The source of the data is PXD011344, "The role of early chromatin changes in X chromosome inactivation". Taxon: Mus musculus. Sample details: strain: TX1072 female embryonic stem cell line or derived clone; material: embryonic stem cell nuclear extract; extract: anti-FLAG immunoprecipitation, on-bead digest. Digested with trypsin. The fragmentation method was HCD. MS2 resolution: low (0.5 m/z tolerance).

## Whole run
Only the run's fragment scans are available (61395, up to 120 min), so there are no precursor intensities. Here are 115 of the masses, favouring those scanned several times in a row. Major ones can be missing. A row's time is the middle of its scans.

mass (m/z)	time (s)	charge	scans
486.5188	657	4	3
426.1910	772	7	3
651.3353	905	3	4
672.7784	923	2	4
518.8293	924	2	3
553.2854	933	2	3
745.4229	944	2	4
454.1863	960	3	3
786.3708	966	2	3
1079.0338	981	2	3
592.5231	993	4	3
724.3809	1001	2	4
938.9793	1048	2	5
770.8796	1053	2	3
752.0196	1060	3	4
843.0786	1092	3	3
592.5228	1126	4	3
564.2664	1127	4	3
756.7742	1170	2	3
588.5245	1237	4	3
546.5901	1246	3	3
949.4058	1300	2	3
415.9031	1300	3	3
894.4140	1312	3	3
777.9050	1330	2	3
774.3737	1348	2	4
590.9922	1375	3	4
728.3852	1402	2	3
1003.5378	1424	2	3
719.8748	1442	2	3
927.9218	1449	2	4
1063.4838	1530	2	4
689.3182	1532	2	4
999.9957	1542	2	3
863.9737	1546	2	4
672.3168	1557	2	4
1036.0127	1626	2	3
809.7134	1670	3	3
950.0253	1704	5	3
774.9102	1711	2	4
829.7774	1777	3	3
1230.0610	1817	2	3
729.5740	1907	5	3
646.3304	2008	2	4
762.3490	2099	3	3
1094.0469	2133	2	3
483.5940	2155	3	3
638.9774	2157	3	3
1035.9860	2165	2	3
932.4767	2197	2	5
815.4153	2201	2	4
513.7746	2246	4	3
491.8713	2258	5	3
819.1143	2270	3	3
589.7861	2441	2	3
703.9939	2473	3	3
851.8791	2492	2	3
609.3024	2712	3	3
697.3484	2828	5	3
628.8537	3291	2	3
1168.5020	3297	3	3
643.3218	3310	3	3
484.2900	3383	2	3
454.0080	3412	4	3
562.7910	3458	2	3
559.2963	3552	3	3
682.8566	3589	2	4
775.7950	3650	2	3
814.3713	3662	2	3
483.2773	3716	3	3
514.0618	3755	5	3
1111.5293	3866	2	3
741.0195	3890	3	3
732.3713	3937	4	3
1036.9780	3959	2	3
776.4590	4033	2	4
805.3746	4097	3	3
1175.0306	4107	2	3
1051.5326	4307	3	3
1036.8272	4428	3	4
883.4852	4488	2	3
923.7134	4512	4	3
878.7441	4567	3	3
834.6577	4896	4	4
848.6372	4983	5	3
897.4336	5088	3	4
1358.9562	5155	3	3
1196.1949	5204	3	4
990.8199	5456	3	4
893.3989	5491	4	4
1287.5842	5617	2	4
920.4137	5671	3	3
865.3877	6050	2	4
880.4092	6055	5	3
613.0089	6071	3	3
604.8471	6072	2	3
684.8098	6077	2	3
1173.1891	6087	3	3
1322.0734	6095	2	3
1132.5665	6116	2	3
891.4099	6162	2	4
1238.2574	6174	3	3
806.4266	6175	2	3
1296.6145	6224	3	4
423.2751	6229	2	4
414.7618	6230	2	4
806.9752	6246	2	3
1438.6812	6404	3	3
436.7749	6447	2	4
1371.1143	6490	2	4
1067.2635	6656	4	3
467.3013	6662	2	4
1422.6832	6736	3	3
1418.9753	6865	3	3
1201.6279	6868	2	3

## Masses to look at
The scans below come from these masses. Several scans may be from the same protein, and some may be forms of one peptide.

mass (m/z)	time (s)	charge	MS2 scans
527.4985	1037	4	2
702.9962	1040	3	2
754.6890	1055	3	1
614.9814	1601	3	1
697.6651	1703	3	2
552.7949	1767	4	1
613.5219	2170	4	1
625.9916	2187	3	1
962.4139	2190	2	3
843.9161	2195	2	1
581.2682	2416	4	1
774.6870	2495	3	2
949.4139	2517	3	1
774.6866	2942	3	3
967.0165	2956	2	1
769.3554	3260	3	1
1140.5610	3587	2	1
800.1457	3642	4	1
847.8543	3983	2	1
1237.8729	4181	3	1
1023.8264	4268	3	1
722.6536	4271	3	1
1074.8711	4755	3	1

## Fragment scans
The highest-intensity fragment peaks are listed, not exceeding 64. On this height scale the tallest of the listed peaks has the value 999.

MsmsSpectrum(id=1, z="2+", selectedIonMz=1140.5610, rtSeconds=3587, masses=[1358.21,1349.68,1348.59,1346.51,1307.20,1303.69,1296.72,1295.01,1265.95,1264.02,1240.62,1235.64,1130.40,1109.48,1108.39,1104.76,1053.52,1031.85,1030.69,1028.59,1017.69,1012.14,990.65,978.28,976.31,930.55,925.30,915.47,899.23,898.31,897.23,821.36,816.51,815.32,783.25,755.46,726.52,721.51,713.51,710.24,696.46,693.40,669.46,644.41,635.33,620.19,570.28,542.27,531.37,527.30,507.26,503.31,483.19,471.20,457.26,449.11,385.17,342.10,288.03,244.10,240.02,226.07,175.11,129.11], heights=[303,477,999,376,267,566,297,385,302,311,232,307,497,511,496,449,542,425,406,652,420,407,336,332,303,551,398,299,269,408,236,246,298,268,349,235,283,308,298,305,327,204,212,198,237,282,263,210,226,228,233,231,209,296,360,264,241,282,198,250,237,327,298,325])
Interpreted peaks:
175.11 → y1
507.26 → y5
620.19 → y6
930.55 → y9
1017.69 → y10
1104.76 → y11
1348.59 → y13
471.20 → b4
570.28 → b5
816.51 → y8-NH3
726.52 → b7-H2O
915.47 → b9-NH3
542.27 → a5
1349.68 → y13 13C
Peptide: INENVSSSTPFSSPVNLSTSGR, highly likely, 90%

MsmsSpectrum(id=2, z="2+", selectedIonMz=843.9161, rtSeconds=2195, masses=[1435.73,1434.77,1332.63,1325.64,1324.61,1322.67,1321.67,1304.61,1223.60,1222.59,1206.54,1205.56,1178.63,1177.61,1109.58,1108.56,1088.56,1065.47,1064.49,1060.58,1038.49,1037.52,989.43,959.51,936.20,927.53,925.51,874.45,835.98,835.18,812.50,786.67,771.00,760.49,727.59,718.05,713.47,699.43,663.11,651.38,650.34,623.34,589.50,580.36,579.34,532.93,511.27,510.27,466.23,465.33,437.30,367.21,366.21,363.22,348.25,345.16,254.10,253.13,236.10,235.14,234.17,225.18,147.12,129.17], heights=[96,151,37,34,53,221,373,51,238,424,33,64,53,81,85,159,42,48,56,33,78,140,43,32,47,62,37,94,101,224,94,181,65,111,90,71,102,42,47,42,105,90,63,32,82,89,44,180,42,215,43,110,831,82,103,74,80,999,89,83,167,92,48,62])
Interpreted peaks:
147.12 → y1
234.17 → y2
363.22 → y3
510.27 → y4
623.34 → y5
760.49 → y6
874.45 → y7
1037.52 → y8
1108.56 → y9
1222.59 → y10
1321.67 → y11
1434.77 → y12
718.05 → y12 2+
786.67 → y13 2+
253.13 → b2
366.21 → b3
465.33 → b4
579.34 → b5
650.34 → b6
927.53 → b8
1064.49 → b9
532.93 → b9 2+
1177.61 → b10
1324.61 → b11
727.59 → b12 2+
771.00 → b13 2+
129.17 → y1-H2O
345.16 → y3-H2O
1205.56 → y10-NH3
1304.61 → y11-NH3
236.10 → b2-NH3
348.25 → b3-H2O
225.18 → a2
437.30 → a4
835.18 → precursor-H2O 2+
367.21 → b3 13C
466.23 → b4 13C
511.27 → y4 13C
580.36 → b5 13C
651.38 → b6 13C
1038.49 → y8 13C
1109.58 → y9 13C
1178.63 → b10 13C
1206.54 → y10-NH3 13C
1223.60 → y10 13C
1322.67 → y11 13C
1325.64 → b11 13C
Peptide: DHLVNAYNHLFESK, almost certain, 99%

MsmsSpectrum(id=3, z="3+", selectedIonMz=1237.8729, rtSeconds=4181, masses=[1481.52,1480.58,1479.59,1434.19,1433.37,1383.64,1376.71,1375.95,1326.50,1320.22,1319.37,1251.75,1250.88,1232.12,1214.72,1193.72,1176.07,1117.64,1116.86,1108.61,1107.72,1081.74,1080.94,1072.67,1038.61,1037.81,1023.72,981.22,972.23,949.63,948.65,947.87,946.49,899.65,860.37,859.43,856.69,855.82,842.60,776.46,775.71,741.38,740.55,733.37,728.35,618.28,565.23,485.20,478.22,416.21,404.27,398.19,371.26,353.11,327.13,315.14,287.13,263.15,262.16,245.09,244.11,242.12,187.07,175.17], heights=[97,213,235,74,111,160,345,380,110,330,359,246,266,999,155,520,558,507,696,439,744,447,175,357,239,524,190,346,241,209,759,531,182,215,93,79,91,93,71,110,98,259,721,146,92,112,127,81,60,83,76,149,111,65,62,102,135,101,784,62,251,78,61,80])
Interpreted peaks: nothing assigned
Peptide: no peptide assigned

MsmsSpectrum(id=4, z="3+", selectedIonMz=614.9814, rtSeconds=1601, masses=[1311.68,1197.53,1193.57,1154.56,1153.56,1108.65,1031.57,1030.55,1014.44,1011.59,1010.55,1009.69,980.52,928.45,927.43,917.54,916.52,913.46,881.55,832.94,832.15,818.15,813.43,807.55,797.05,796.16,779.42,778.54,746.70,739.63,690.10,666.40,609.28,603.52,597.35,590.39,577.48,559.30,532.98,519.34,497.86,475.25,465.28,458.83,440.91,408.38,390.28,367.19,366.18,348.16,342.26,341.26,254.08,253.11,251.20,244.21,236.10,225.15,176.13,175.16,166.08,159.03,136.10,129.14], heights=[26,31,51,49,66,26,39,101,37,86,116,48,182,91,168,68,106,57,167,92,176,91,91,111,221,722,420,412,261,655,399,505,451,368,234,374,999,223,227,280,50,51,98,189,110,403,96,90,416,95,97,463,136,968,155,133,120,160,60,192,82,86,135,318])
Compared with scan 2, this peptide measures about 156.10 Da heavier. Shared peaks include scan 2's b2, b3, b4, b8 and b9 2+. Shifted by that mass: scan 2's y2 to 390.28 (y3 here), y3 to 519.34 (y4 here), y4 to 666.40 (y5 here), y5 to 779.42 (y6 here), y6 to 916.52 (y7 here).
Interpreted peaks:
175.16 → y1
390.28 → y3
519.34 → y4
666.40 → y5
779.42 → y6
916.52 → y7
458.83 → y7 2+
1030.55 → y8
1193.57 → y9
597.35 → y9 2+
690.10 → y11 2+
739.63 → y12 2+
796.16 → y13 2+
253.11 → b2
366.18 → b3
465.28 → b4
813.43 → b7
927.43 → b8
532.98 → b9 2+
348.16 → b3-H2O
225.15 → a2
609.28 → precursor-H2O 3+
136.10 → Y immonium
367.19 → b3 13C
917.54 → y7 13C
928.45 → b8 13C
1031.57 → y8 13C
Peptide: DHLVNAYNHLFESKR, almost certain, 99%

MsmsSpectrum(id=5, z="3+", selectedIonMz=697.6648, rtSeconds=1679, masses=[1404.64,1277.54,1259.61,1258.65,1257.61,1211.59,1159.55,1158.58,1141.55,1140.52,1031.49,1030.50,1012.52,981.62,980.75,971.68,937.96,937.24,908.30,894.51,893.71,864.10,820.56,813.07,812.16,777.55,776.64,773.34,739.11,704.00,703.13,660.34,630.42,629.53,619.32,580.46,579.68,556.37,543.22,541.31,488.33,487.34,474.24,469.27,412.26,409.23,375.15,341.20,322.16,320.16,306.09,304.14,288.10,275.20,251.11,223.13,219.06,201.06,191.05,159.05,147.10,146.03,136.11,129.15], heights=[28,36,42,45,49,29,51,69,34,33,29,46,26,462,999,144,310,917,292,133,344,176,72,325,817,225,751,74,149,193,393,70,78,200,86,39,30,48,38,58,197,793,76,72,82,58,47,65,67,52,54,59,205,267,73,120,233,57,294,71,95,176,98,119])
Interpreted peaks:
275.20 → y2
412.26 → y3
541.31 → y4
1030.50 → y8
1158.58 → y9
579.68 → y9 2+
1257.61 → y10
629.53 → y10 2+
703.13 → y11 2+
776.64 → y12 2+
812.16 → y13 2+
893.71 → y14 2+
937.24 → y15 2+
980.75 → y16 2+
219.06 → b2
306.09 → b3
469.27 → b4
129.15 → y1-H2O
1012.52 → y8-H2O
1140.52 → y9-H2O
1141.55 → y9-NH3
971.68 → y16-H2O 2+
201.06 → b2-H2O
288.10 → b3-H2O
191.05 → a2
619.32 → y15-H2O 3+ or y15-NH3 3+
136.11 → Y immonium
1031.49 → y8 13C
1159.55 → y9 13C
1258.65 → y10 13C
Peptide: MSSYAFFVQTCREEHKK, almost certain, 99%

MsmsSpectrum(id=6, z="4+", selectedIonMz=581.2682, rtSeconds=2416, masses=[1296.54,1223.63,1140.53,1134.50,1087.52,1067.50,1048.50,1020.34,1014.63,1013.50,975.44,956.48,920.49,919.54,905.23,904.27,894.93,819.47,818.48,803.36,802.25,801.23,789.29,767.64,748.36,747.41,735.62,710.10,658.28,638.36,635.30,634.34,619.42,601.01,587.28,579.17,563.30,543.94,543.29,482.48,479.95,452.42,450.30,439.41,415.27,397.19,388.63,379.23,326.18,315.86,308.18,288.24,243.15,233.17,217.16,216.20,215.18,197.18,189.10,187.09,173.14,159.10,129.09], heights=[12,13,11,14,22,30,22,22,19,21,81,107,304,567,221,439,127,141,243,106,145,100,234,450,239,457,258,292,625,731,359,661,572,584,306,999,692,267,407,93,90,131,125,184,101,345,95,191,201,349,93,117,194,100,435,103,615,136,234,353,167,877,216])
Interpreted peaks:
288.24 → y2
315.86 → y5 2+
543.29 → y10 2+
601.01 → y11 2+
710.10 → y13 2+
767.64 → y14 2+
587.28 → b5
658.28 → b6
904.27 → b8
975.44 → b9
619.42 → b11 2+
1067.50 → y10-H2O
326.18 → b3-NH3
129.09 → a1
789.29 → b7 or b15 2+
905.23 → b8 13C
Peptide: RDAEDAMDAM[+15.9949]DGAVLDGRELR, highly likely, 90%

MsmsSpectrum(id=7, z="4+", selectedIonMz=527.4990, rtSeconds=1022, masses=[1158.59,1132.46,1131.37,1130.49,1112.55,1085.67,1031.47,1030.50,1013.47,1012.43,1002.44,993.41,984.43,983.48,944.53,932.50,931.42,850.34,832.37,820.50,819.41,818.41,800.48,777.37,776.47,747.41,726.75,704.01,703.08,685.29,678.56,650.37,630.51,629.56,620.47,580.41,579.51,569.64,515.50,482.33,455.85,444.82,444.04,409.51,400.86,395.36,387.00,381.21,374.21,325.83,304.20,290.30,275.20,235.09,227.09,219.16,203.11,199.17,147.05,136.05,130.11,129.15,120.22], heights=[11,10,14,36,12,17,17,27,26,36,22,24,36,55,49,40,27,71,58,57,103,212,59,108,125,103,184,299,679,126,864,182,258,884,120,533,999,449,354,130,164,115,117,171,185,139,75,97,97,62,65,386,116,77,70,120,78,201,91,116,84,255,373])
Against scan 5, this peptide measures about 15.99 Da heavier. Recurring here: that scan's y2, y8, y9, y9 2+, y10 2+, y11 2+ and y12 2+. Moved by the same mass: that scan's b2 to 235.09.
Interpreted peaks:
147.05 → y1
275.20 → y2
1030.50 → y8
515.50 → y8 2+
1158.59 → y9
579.51 → y9 2+
387.00 → y9 3+
629.56 → y10 2+
703.08 → y11 2+
776.47 → y12 2+
235.09 → b2
850.34 → b7
129.15 → y1-H2O
395.36 → y3-NH3
1012.43 → y8-H2O
620.47 → y10-H2O 2+
304.20 → b3-H2O
685.29 → b6-H2O
832.37 → b7-H2O
931.42 → b8-H2O
120.22 → F immonium
136.05 → Y immonium
1013.47 → y8-H2O 13C
1031.47 → y8 13C
Peptide: M[+15.9949]SSYAFFVQTCREEHKK, almost certain, 99%

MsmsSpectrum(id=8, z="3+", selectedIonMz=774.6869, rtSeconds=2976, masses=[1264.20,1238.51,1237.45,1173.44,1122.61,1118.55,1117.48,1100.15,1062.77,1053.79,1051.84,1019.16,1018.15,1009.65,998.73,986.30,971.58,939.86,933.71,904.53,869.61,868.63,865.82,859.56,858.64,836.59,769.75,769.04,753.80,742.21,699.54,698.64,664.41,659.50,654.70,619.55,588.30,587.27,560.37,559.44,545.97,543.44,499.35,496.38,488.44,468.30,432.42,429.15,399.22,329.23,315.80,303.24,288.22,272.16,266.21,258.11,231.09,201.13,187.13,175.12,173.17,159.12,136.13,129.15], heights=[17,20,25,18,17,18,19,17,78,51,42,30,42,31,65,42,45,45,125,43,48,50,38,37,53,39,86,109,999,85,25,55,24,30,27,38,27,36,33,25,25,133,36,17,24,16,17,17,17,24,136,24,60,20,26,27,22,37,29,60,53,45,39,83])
The same neutral mass as scan 6, in a different charge state, but 9 min later. The peaks in common include that scan's b5, b8, b11 2+, y2, y5 2+ and y10 2+.
Interpreted peaks:
175.12 → y1
288.22 → y2
315.80 → y5 2+
858.64 → y7
543.44 → y10 2+
868.63 → y16 2+
272.16 → b2
587.27 → b5
904.53 → b8
488.44 → b9 2+
1122.61 → b10
1237.45 → b11
619.55 → b11 2+
1018.15 → b19 2+
129.15 → a1
769.04 → precursor-H2O 3+
859.56 → y7 13C
1238.51 → b11 13C
Peptide: RDAEDAMDAM[+15.9949]DGAVLDGRELR, more likely than not, 80%; or RDAEDAM[+15.9949]DAMDGAVLDGRELR, less likely, 20%

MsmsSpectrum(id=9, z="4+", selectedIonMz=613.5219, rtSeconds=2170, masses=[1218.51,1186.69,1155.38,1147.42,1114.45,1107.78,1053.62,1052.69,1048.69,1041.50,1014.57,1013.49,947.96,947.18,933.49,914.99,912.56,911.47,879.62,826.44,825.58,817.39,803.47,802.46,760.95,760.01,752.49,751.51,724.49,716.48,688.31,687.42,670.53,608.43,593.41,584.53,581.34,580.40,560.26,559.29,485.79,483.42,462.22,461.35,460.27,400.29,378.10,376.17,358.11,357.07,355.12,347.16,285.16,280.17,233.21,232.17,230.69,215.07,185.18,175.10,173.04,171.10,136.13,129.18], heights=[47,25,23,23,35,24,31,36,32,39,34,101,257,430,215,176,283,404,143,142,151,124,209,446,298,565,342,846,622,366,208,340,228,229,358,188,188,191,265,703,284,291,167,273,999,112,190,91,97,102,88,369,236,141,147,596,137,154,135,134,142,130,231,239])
Interpreted peaks:
175.10 → y1
232.17 → y2
347.16 → y3
460.27 → y4
230.69 → y4 2+
559.29 → y5
280.17 → y5 2+
687.42 → y7
802.46 → y8
933.49 → y9
285.16 → b2
1114.45 → b9
593.41 → b10 2+
724.49 → b12 2+
483.42 → b12 3+
760.01 → b13 2+
825.58 → b14 2+
911.47 → b16 2+
947.18 → b17 2+
215.07 → y2-NH3
400.29 → b6 2+ or b3
461.35 → y4 13C
803.47 → y8 13C
Peptide: FHDKRDAEDAM[+15.9949]DAMDGAVLDGR, highly likely, 90%; or FHDKRDAEDAMDAM[+15.9949]DGAVLDGR, less likely, 5%

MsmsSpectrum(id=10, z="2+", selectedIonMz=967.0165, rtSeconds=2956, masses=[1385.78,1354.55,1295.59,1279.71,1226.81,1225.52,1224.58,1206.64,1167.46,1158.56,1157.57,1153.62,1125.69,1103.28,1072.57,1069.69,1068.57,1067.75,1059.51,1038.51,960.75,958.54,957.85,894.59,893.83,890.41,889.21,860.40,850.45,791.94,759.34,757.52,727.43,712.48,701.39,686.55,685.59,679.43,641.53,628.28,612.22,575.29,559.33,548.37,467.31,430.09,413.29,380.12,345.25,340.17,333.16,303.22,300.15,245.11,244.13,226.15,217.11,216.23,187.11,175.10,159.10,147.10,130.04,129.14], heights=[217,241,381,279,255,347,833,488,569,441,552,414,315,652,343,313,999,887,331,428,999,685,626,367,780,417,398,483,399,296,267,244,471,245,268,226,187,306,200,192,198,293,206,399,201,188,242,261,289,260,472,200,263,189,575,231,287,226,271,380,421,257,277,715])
Interpreted peaks:
147.10 → y1
333.16 → y3
548.37 → y5
679.43 → y6
1206.64 → y11
727.43 → b6
1153.62 → b10
1385.78 → b12
129.14 → y1-H2O
957.85 → precursor-H2O 2+
159.10 → W immonium
Peptide: VIRGWDEALLTMSKGEK, almost certain, 99%

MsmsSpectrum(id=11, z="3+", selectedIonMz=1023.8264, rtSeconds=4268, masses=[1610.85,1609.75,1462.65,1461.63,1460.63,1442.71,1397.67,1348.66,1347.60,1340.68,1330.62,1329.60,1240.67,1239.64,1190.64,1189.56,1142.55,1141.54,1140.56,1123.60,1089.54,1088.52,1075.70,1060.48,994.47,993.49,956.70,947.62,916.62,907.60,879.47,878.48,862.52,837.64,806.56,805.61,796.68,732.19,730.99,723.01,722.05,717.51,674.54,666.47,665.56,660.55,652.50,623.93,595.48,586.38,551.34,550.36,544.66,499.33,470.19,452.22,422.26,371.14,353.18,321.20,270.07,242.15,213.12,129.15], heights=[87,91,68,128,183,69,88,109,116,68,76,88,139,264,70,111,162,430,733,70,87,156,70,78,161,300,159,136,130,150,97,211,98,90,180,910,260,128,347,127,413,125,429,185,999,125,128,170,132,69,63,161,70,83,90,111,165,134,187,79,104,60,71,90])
Interpreted peaks:
321.20 → y3
422.26 → y4
550.36 → y5
878.48 → y8
993.49 → y9
1140.56 → y10
1239.64 → y11
1340.68 → y12
1397.67 → y13
1609.75 → y15
805.61 → y15 2+
499.33 → b5
1088.52 → b9
544.66 → b9 2+
1189.56 → b10
595.48 → b10 2+
623.93 → b11 2+
1347.60 → b12
674.54 → b12 2+
1460.63 → b13
730.99 → b13 2+
129.15 → y1-H2O
1123.60 → y10-NH3
586.38 → b10-H2O 2+
1329.60 → b12-H2O
665.56 → b12-H2O 2+
722.05 → b13-H2O 2+
1060.48 → a9
551.34 → y5 13C
879.47 → y8 13C
994.47 → y9 13C
1089.54 → b9 13C
1141.54 → y10 13C
1190.64 → b10 13C
1240.67 → y11 13C
1348.66 → b12 13C
1461.63 → b13 13C
1610.85 → y15 13C
Peptide: KGDVVHCWYTGTLPDGTVFDTNIQTSSK, almost certain, 99%

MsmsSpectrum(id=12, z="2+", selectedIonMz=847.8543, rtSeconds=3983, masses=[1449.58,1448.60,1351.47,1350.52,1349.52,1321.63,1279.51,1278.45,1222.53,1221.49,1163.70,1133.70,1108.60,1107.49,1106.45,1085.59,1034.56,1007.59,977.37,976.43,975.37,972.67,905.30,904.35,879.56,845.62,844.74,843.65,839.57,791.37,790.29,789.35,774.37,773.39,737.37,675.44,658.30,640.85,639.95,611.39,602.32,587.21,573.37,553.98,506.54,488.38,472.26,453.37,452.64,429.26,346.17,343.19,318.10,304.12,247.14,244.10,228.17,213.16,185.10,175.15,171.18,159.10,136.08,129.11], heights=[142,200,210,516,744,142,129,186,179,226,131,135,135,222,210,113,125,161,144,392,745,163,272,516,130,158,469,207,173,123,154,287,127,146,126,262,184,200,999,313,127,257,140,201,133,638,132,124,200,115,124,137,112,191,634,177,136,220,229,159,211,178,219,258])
Against scan 6, the neutral mass is about 627.35 Da lighter. Recurring here: scan 6's b5, b6, b8 and b9.
Interpreted peaks:
247.14 → y2
346.17 → y3
791.37 → y8
343.19 → b3
472.26 → b4
587.21 → b5
658.30 → b6
789.35 → b7
904.35 → b8
452.64 → b8 2+
975.37 → b9
488.38 → b9 2+
1106.45 → b10
1221.49 → b11
611.39 → b11 2+
1278.45 → b12
639.95 → b12 2+
1349.52 → b13
675.44 → b13 2+
1448.60 → b14
773.39 → y8-H2O
129.11 → a1
244.10 → a2
790.29 → b7 13C
905.30 → b8 13C
976.43 → b9 13C
1222.53 → b11 13C
1279.51 → b12 13C
1350.52 → b13 13C
1449.58 → b14 13C
Peptide: RDAEDAMDAMDGAVLD, almost certain, 99%

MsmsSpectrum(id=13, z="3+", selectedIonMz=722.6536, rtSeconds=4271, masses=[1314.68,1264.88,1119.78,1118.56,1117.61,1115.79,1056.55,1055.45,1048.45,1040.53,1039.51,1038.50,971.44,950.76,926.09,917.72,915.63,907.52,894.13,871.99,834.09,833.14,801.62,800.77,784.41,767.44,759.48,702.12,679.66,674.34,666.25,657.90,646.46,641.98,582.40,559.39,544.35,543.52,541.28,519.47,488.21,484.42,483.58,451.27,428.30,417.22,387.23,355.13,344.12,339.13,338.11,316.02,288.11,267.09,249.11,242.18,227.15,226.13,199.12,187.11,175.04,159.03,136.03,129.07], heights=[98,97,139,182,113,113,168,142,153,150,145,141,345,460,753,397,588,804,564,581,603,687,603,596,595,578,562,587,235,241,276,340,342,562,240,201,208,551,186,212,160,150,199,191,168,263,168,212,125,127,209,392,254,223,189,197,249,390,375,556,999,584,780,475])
Compared with scan 6, this peptide measures about 156.10 Da lighter. The peaks in common include that scan's y2 and y10 2+. Shifted by that mass, divided by the ion's charge: that scan's b11 2+ to 541.28 (b10 2+ here).
Interpreted peaks:
175.04 → y1
288.11 → y2
417.22 → y3
543.52 → y10 2+
666.25 → y12 2+
702.12 → y13 2+
759.48 → y14 2+
833.14 → y15 2+
926.09 → y17 2+
187.11 → b2
316.02 → b3
541.28 → b10 2+
159.03 → a2
Peptide: DAEDAM[+15.9949]DAMDGAVLDGRELR, highly likely, 85%; or DAEDAMDAM[+15.9949]DGAVLDGRELR, less likely, 15%

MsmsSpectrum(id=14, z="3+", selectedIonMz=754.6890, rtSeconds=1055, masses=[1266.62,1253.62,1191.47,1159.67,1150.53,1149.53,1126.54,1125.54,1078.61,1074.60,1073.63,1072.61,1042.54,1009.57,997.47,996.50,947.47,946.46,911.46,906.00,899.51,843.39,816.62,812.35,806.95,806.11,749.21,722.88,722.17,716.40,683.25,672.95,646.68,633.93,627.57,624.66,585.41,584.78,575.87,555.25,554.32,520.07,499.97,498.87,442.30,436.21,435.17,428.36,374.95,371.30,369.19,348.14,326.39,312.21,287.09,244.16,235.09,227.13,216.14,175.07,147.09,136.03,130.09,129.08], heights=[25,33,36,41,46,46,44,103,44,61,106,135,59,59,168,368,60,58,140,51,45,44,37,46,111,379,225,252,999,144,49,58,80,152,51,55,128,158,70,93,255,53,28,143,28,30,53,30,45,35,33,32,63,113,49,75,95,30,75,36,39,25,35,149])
Interpreted peaks:
175.07 → y1
371.30 → y6 2+
812.35 → y7
899.51 → y8
996.50 → y9
498.87 → y9 2+
1125.54 → y10
1253.62 → y11
806.11 → y14 2+
1009.57 → b8
1266.62 → b10
326.39 → b6-H3PO4 2+
374.95 → b7-H3PO4 2+
911.46 → b8-H3PO4
584.78 → b10-H3PO4 2+
129.08 → a1
554.32 → b5-H3PO4 or y10-H2O 2+
722.17 → precursor-H3PO4 3+
136.03 → Y immonium
997.47 → y9 13C
1126.54 → y10 13C
Peptide: RQSIS[+79.9663]PPYKEPSAYQSSTR, about even, 50%; or RQS[+79.9663]ISPPYKEPSAYQSSTR, about even, 50%

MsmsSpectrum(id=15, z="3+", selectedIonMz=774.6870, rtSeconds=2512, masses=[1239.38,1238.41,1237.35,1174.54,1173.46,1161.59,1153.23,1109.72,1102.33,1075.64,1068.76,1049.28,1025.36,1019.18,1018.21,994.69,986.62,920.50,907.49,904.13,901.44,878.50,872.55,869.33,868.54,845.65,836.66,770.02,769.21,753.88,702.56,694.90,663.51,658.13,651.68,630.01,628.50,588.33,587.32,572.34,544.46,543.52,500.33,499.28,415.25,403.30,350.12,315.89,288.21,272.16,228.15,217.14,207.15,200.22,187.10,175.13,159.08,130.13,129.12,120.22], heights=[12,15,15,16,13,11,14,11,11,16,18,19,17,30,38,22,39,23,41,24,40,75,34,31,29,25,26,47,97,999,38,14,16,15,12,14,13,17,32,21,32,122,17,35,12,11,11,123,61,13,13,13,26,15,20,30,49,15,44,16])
Same neutral mass as scan 6, in a different charge state, but 2 min later. A modification may sit on another residue here, which would move the fragments between the two sites. The peaks in common include that scan's b5, y2, y5 2+ and y10 2+.
Interpreted peaks:
175.13 → y1
288.21 → y2
315.89 → y5 2+
543.52 → y10 2+
868.54 → y16 2+
587.32 → b5
920.50 → b8
1018.21 → b19 2+
129.12 → a1
Peptide: RDAEDAM[+15.9949]DAMDGAVLDGRELR, more likely than not, 65%; or RDAEDAMDAM[+15.9949]DGAVLDGRELR, less likely, 25%

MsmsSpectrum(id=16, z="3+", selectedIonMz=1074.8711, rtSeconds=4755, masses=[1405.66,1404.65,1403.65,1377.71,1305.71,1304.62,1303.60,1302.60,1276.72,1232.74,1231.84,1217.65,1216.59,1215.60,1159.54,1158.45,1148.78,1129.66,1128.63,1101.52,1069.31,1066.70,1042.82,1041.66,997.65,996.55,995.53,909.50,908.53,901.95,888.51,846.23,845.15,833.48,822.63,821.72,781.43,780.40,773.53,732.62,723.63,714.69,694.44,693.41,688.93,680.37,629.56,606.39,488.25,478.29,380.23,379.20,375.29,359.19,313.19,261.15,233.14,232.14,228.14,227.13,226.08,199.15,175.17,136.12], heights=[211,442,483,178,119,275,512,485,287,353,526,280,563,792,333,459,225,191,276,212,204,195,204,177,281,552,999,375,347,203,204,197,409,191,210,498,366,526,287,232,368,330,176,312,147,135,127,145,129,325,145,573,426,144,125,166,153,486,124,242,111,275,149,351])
Interpreted peaks:
175.17 → y1
232.14 → y2
379.20 → y3
478.29 → y4
606.39 → y5
693.41 → y6
780.40 → y7
908.53 → y8
995.53 → y9
1215.60 → y11
1302.60 → y12
1403.65 → y13
1276.72 → y24 2+
227.13 → b2
1041.66 → b9
1128.63 → b10
688.93 → b12 2+
732.62 → b13 2+
199.15 → a2
901.95 → b17-NH3 2+ or b17-H2O 2+
1158.45 → y10 or b22 2+
136.12 → Y immonium
380.23 → y3 13C
694.44 → y6 13C
996.55 → y9 13C
1129.66 → b10 13C
1216.59 → y11 13C
1404.65 → y13 13C
Peptide: LLEGEETRLSFTSVGSITSGYSQSSQVFGR, almost certain, 99%

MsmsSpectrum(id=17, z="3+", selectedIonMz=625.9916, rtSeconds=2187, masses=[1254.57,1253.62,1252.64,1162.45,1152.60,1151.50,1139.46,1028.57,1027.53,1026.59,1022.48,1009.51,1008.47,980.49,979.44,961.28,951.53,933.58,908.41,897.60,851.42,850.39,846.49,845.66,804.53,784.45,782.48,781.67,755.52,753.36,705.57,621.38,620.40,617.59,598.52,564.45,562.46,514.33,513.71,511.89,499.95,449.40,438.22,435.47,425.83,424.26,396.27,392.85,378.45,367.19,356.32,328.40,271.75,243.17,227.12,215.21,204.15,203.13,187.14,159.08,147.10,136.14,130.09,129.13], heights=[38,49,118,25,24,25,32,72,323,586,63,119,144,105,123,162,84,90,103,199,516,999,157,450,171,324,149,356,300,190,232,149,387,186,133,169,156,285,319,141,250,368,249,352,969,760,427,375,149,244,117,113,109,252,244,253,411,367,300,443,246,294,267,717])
Interpreted peaks:
147.10 → y1
204.15 → y2
367.19 → y3
438.22 → y4
753.36 → y6
850.39 → y7
425.83 → y7 2+
979.44 → y8
781.67 → y13 2+
845.66 → y14 2+
187.14 → b2
271.75 → b5 2+
328.40 → b6 2+
784.45 → b7
392.85 → b7 2+
897.60 → b8
449.40 → b8 2+
1026.59 → b9
513.71 → b9 2+
562.46 → b10 2+
1252.64 → b11
755.52 → b13 2+
129.13 → y1-H2O
620.40 → precursor-H2O 3+
136.14 → Y immonium
159.08 → W immonium
851.42 → y7 13C
1027.53 → b9 13C
1253.62 → b11 13C
Peptide: GEKARLEIEPEWAYGK, almost certain, 99%

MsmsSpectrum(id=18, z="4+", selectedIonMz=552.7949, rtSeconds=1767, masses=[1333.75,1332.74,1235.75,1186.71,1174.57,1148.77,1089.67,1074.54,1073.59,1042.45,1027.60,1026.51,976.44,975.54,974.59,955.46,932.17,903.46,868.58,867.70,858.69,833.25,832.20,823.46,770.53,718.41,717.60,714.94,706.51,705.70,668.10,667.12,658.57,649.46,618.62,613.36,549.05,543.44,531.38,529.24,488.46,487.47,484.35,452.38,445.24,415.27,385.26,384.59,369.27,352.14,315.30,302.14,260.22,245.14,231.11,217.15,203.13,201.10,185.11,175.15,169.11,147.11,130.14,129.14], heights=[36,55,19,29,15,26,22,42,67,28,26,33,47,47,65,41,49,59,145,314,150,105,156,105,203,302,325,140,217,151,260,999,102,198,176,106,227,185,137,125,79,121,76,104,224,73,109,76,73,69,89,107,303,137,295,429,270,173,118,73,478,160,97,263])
Interpreted peaks:
147.11 → y1
260.22 → y2
974.59 → y8
1148.77 → y10
1235.75 → y11
618.62 → y11 2+
1332.74 → y12
667.12 → y12 2+
445.24 → y12 3+
717.60 → y13 2+
832.20 → y15 2+
867.70 → y16 2+
932.17 → y17 2+
245.14 → b2
129.14 → y1-H2O
858.69 → y16-H2O 2+
955.46 → b9-H2O
1042.45 → b10-H2O
217.15 → a2
975.54 → y8 13C
1333.75 → y12 13C
Peptide: LMTEATQTPSSSKKPVFDLK, almost certain, 99%

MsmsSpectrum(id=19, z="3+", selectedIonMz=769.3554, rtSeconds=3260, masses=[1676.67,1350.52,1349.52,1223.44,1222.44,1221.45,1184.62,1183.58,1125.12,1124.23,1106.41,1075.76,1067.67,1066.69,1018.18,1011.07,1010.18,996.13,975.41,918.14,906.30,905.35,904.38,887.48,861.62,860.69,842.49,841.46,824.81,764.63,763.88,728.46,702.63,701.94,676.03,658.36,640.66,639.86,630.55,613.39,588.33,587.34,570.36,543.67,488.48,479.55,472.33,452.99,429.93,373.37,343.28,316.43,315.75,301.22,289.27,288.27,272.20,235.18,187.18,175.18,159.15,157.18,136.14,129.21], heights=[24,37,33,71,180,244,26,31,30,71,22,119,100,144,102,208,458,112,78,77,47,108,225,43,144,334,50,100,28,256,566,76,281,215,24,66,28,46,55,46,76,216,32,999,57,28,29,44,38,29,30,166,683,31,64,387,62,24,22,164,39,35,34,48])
Against scan 6, the neutral mass is about 16.00 Da lighter. Shared peaks include that scan's b5, b6, b8, b9, y2, y5 2+ and y10 2+. Shifted by that mass, divided by the ion's charge: scan 6's y13 2+ to 701.94.
Interpreted peaks:
175.18 → y1
288.27 → y2
315.75 → y5 2+
373.37 → y6 2+
429.93 → y7 2+
543.67 → y10 2+
701.94 → y13 2+
824.81 → y15 2+
860.69 → y16 2+
918.14 → y17 2+
1018.18 → y19 2+
1075.76 → y20 2+
272.20 → b2
343.28 → b3
472.33 → b4
587.34 → b5
658.36 → b6
904.38 → b8
975.41 → b9
1106.41 → b10
1221.45 → b11
639.86 → b12 2+
1349.52 → b13
1676.67 → b16
1010.18 → b19 2+
157.18 → y1-H2O
613.39 → y5-NH3
728.46 → y6-NH3
841.46 → y7-NH3
129.21 → a1
1066.69 → b20 2+ or y20-H2O 2+
588.33 → b5 13C
842.49 → y7-NH3 13C
905.35 → b8 13C
1222.44 → b11 13C
Peptide: RDAEDAMDAMDGAVLDGRELR, almost certain, 99%

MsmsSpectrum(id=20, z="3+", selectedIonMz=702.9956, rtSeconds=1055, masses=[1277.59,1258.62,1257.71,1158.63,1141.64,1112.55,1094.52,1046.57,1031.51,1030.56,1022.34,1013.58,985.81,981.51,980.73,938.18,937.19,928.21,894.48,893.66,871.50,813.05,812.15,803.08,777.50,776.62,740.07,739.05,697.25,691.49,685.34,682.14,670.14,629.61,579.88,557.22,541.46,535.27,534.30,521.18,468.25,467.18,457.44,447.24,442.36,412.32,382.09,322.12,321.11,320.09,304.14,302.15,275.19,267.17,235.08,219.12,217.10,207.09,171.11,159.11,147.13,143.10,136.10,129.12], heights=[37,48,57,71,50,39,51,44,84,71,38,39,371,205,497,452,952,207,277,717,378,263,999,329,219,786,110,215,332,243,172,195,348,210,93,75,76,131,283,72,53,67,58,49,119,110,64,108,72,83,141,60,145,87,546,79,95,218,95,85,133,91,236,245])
The same neutral mass as scan 7, at another charge. The peaks in common include scan 7's b2, y1, y2, y8, y9, y9 2+, y10 2+ and y12 2+.
Interpreted peaks:
147.13 → y1
275.19 → y2
412.32 → y3
541.46 → y4
670.14 → y5
1030.56 → y8
1158.63 → y9
579.88 → y9 2+
1257.71 → y10
629.61 → y10 2+
776.62 → y12 2+
812.15 → y13 2+
893.66 → y14 2+
937.19 → y15 2+
980.73 → y16 2+
235.08 → b2
322.12 → b3
129.12 → y1-H2O
1013.58 → y8-NH3
1141.64 → y9-NH3
803.08 → y13-H2O 2+
217.10 → b2-H2O
304.14 → b3-H2O
467.18 → b4-H2O
685.34 → b6-H2O
207.09 → a2
697.25 → precursor-H2O 3+
136.10 → Y immonium
1258.62 → y10 13C
Peptide: M[+15.9949]SSYAFFVQTCREEHKK, almost certain, 99%

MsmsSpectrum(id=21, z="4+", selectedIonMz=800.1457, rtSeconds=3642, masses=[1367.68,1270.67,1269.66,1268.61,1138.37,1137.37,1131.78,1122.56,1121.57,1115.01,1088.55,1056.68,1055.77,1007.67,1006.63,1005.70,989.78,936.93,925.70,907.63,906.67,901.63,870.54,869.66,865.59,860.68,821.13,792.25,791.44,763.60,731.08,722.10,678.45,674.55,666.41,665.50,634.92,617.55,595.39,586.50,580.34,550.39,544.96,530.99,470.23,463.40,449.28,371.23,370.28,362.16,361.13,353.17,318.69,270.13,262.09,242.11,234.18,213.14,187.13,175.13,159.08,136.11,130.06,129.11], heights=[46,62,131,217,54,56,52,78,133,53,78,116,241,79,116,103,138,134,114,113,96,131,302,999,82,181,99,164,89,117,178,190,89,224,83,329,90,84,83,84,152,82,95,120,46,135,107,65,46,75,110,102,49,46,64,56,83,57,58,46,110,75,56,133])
Against scan 11, the neutral mass is about 128.10 Da heavier. Shared peaks include that scan's b9, b9 2+, b10 2+, b12 2+ and b13 2+. Shifted by that mass: that scan's y3 to 449.28 (y4 here), y4 to 550.39 (y5 here), y5 to 678.45 (y6 here), y8 to 1006.63 (y9 here), y9 to 1121.57 (y10 here).
Interpreted peaks:
449.28 → y4
550.39 → y5
678.45 → y6
791.44 → y7
1006.63 → y9
1121.57 → y10
1268.61 → y11
634.92 → y11 2+
1367.68 → y12
763.60 → y14 2+
821.13 → y15 2+
869.66 → y16 2+
580.34 → y16 3+
1055.77 → y20 2+
1137.37 → y21 2+
318.69 → b6 2+
370.28 → b7 2+
463.40 → b8 2+
1088.55 → b9
544.96 → b9 2+
595.39 → b10 2+
674.55 → b12 2+
731.08 → b13 2+
865.59 → b16 2+
129.11 → y1-H2O
860.68 → y16-H2O 2+
665.50 → b12-H2O 2+
136.11 → Y immonium
159.08 → W immonium
1007.67 → y9 13C
1122.56 → y10 13C
1269.66 → y11 13C
Peptide: KGDVVHCWYTGTLPDGTVFDTNIQTSSKK, almost certain, 99%

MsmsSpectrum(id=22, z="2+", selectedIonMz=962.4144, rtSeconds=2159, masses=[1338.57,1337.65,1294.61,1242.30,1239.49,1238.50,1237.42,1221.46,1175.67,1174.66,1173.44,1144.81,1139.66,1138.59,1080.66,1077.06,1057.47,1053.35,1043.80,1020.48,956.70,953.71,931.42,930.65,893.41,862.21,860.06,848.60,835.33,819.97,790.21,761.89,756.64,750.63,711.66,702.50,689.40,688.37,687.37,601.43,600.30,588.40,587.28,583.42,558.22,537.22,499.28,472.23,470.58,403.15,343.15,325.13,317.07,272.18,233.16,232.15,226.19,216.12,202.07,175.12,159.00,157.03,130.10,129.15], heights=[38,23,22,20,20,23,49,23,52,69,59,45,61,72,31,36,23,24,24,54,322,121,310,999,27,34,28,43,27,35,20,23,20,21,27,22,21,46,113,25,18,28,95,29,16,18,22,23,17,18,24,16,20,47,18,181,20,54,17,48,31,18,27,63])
Relative to scan 9, the neutral mass is about 527.24 Da lighter. Recurring here: that scan's y1, y2 and y7. Moved by the same mass: scan 9's b9 to 587.28 (b5 here).
Interpreted peaks:
175.12 → y1
232.15 → y2
687.37 → y7
1020.48 → y10
1337.65 → y13
272.18 → b2
343.15 → b3
472.23 → b4
587.28 → b5
1237.42 → b11
1294.61 → b12
325.13 → b3-H2O
129.15 → a1
953.71 → precursor-H2O 2+
588.40 → b5 13C
688.37 → y7 13C
1238.50 → b11 13C
Peptide: RDAEDAMDAM[+15.9949]DGAVLDGR, more likely than not, 70%; or RDAEDAM[+15.9949]DAMDGAVLDGR, less likely, 30%

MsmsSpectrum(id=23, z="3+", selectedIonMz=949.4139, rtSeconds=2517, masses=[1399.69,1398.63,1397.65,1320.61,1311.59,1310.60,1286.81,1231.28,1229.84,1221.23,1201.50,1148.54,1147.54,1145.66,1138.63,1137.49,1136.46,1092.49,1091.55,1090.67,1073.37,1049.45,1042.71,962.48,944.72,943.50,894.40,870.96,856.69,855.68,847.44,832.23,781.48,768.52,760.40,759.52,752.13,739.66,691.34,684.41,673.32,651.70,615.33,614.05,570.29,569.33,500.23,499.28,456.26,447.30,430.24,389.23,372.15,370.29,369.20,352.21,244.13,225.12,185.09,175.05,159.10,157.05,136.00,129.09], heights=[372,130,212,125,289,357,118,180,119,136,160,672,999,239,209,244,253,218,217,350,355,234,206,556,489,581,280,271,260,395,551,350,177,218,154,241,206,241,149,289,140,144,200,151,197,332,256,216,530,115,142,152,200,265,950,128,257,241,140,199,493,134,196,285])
Interpreted peaks:
175.05 → y1
369.20 → y3
185.09 → y3 2+
456.26 → y4
569.33 → y5
684.41 → y6
847.44 → y7
962.48 → y8
1090.67 → y9
1147.54 → y10
1310.60 → y11
1397.65 → y12
855.68 → y16 2+
1286.81 → y24 2+
389.23 → b3
691.34 → b6
1049.45 → b9
1136.46 → b10
1320.61 → b12
768.52 → b15 2+
157.05 → y1-H2O
352.21 → y3-NH3
673.32 → b6-H2O
759.52 → b15-H2O 2+
136.00 → Y immonium
159.10 → W immonium
370.29 → y3 13C
1091.55 → y9 13C
1148.54 → y10 13C
1311.59 → y11 13C
1398.63 → y12 13C
Peptide: WSDSSKQDDSPSGASYGQDYDLSPPR with an M+1 precursor, almost certain, 99%

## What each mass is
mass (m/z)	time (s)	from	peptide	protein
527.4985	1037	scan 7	M[+15.9949]SSYAFFVQTCREEHKK	Hmgb1 (or a close relative)
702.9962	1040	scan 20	M[+15.9949]SSYAFFVQTCREEHKK	Hmgb1 (or a close relative)
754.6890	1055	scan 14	RQSIS[+79.9663]PPYKEPSAYQSSTR (site uncertain)	Cdk12
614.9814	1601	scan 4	DHLVNAYNHLFESKR	Fkbp3
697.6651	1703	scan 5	MSSYAFFVQTCREEHKK	Hmgb1 (or a close relative)
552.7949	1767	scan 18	LMTEATQTPSSSKKPVFDLK	Nusap1
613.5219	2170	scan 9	FHDKRDAEDAM[+15.9949]DAMDGAVLDGR (site uncertain)	Srsf2
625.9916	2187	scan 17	GEKARLEIEPEWAYGK	Fkbp3
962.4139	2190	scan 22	RDAEDAMDAM[+15.9949]DGAVLDGR (site uncertain)	Srsf2
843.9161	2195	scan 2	DHLVNAYNHLFESK	Fkbp3
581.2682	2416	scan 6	RDAEDAMDAM[+15.9949]DGAVLDGRELR	Srsf2
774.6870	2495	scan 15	RDAEDAM[+15.9949]DAMDGAVLDGRELR (site uncertain)	Srsf2
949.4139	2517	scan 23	WSDSSKQDDSPSGASYGQDYDLSPPR with an M+1 precursor	Cdk12
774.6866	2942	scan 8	RDAEDAMDAM[+15.9949]DGAVLDGRELR (site uncertain)	Srsf2
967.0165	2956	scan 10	VIRGWDEALLTMSKGEK	Fkbp3
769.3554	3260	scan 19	RDAEDAMDAMDGAVLDGRELR	Srsf2
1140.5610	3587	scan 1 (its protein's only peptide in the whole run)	INENVSSSTPFSSPVNLSTSGR	Baz2b (rests on one peptide)
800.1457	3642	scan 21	KGDVVHCWYTGTLPDGTVFDTNIQTSSKK	Fkbp3
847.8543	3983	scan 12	RDAEDAMDAMDGAVLD	Srsf2
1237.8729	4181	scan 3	unknown	-
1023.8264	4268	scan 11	KGDVVHCWYTGTLPDGTVFDTNIQTSSK	Fkbp3
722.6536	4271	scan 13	DAEDAM[+15.9949]DAMDGAVLDGRELR (site uncertain)	Srsf2
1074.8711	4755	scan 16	LLEGEETRLSFTSVGSITSGYSQSSQVFGR	Nefl

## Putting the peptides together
- Scans 2, 4, 10, 11, 17 and 21: 6 peptides of Peptidyl-prolyl cis-trans isomerase FKBP3 (Fkbp3, Q62446). These scans cover residues 57-71, 127-155 and 171-200 of its 224 residues.
- Scans 6, 8, 9, 12, 13, 15, 19 and 22: 5 peptides of Serine/arginine-rich splicing factor 2 (Srsf2, Q62093). These scans cover residues 62-86 of its 221 residues.
- Scans 14 and 23: 2 peptides of Cyclin-dependent kinase 12 (Cdk12, Q14AX6). These scans cover residues 226-251 and 271-289 of its 1484 residues.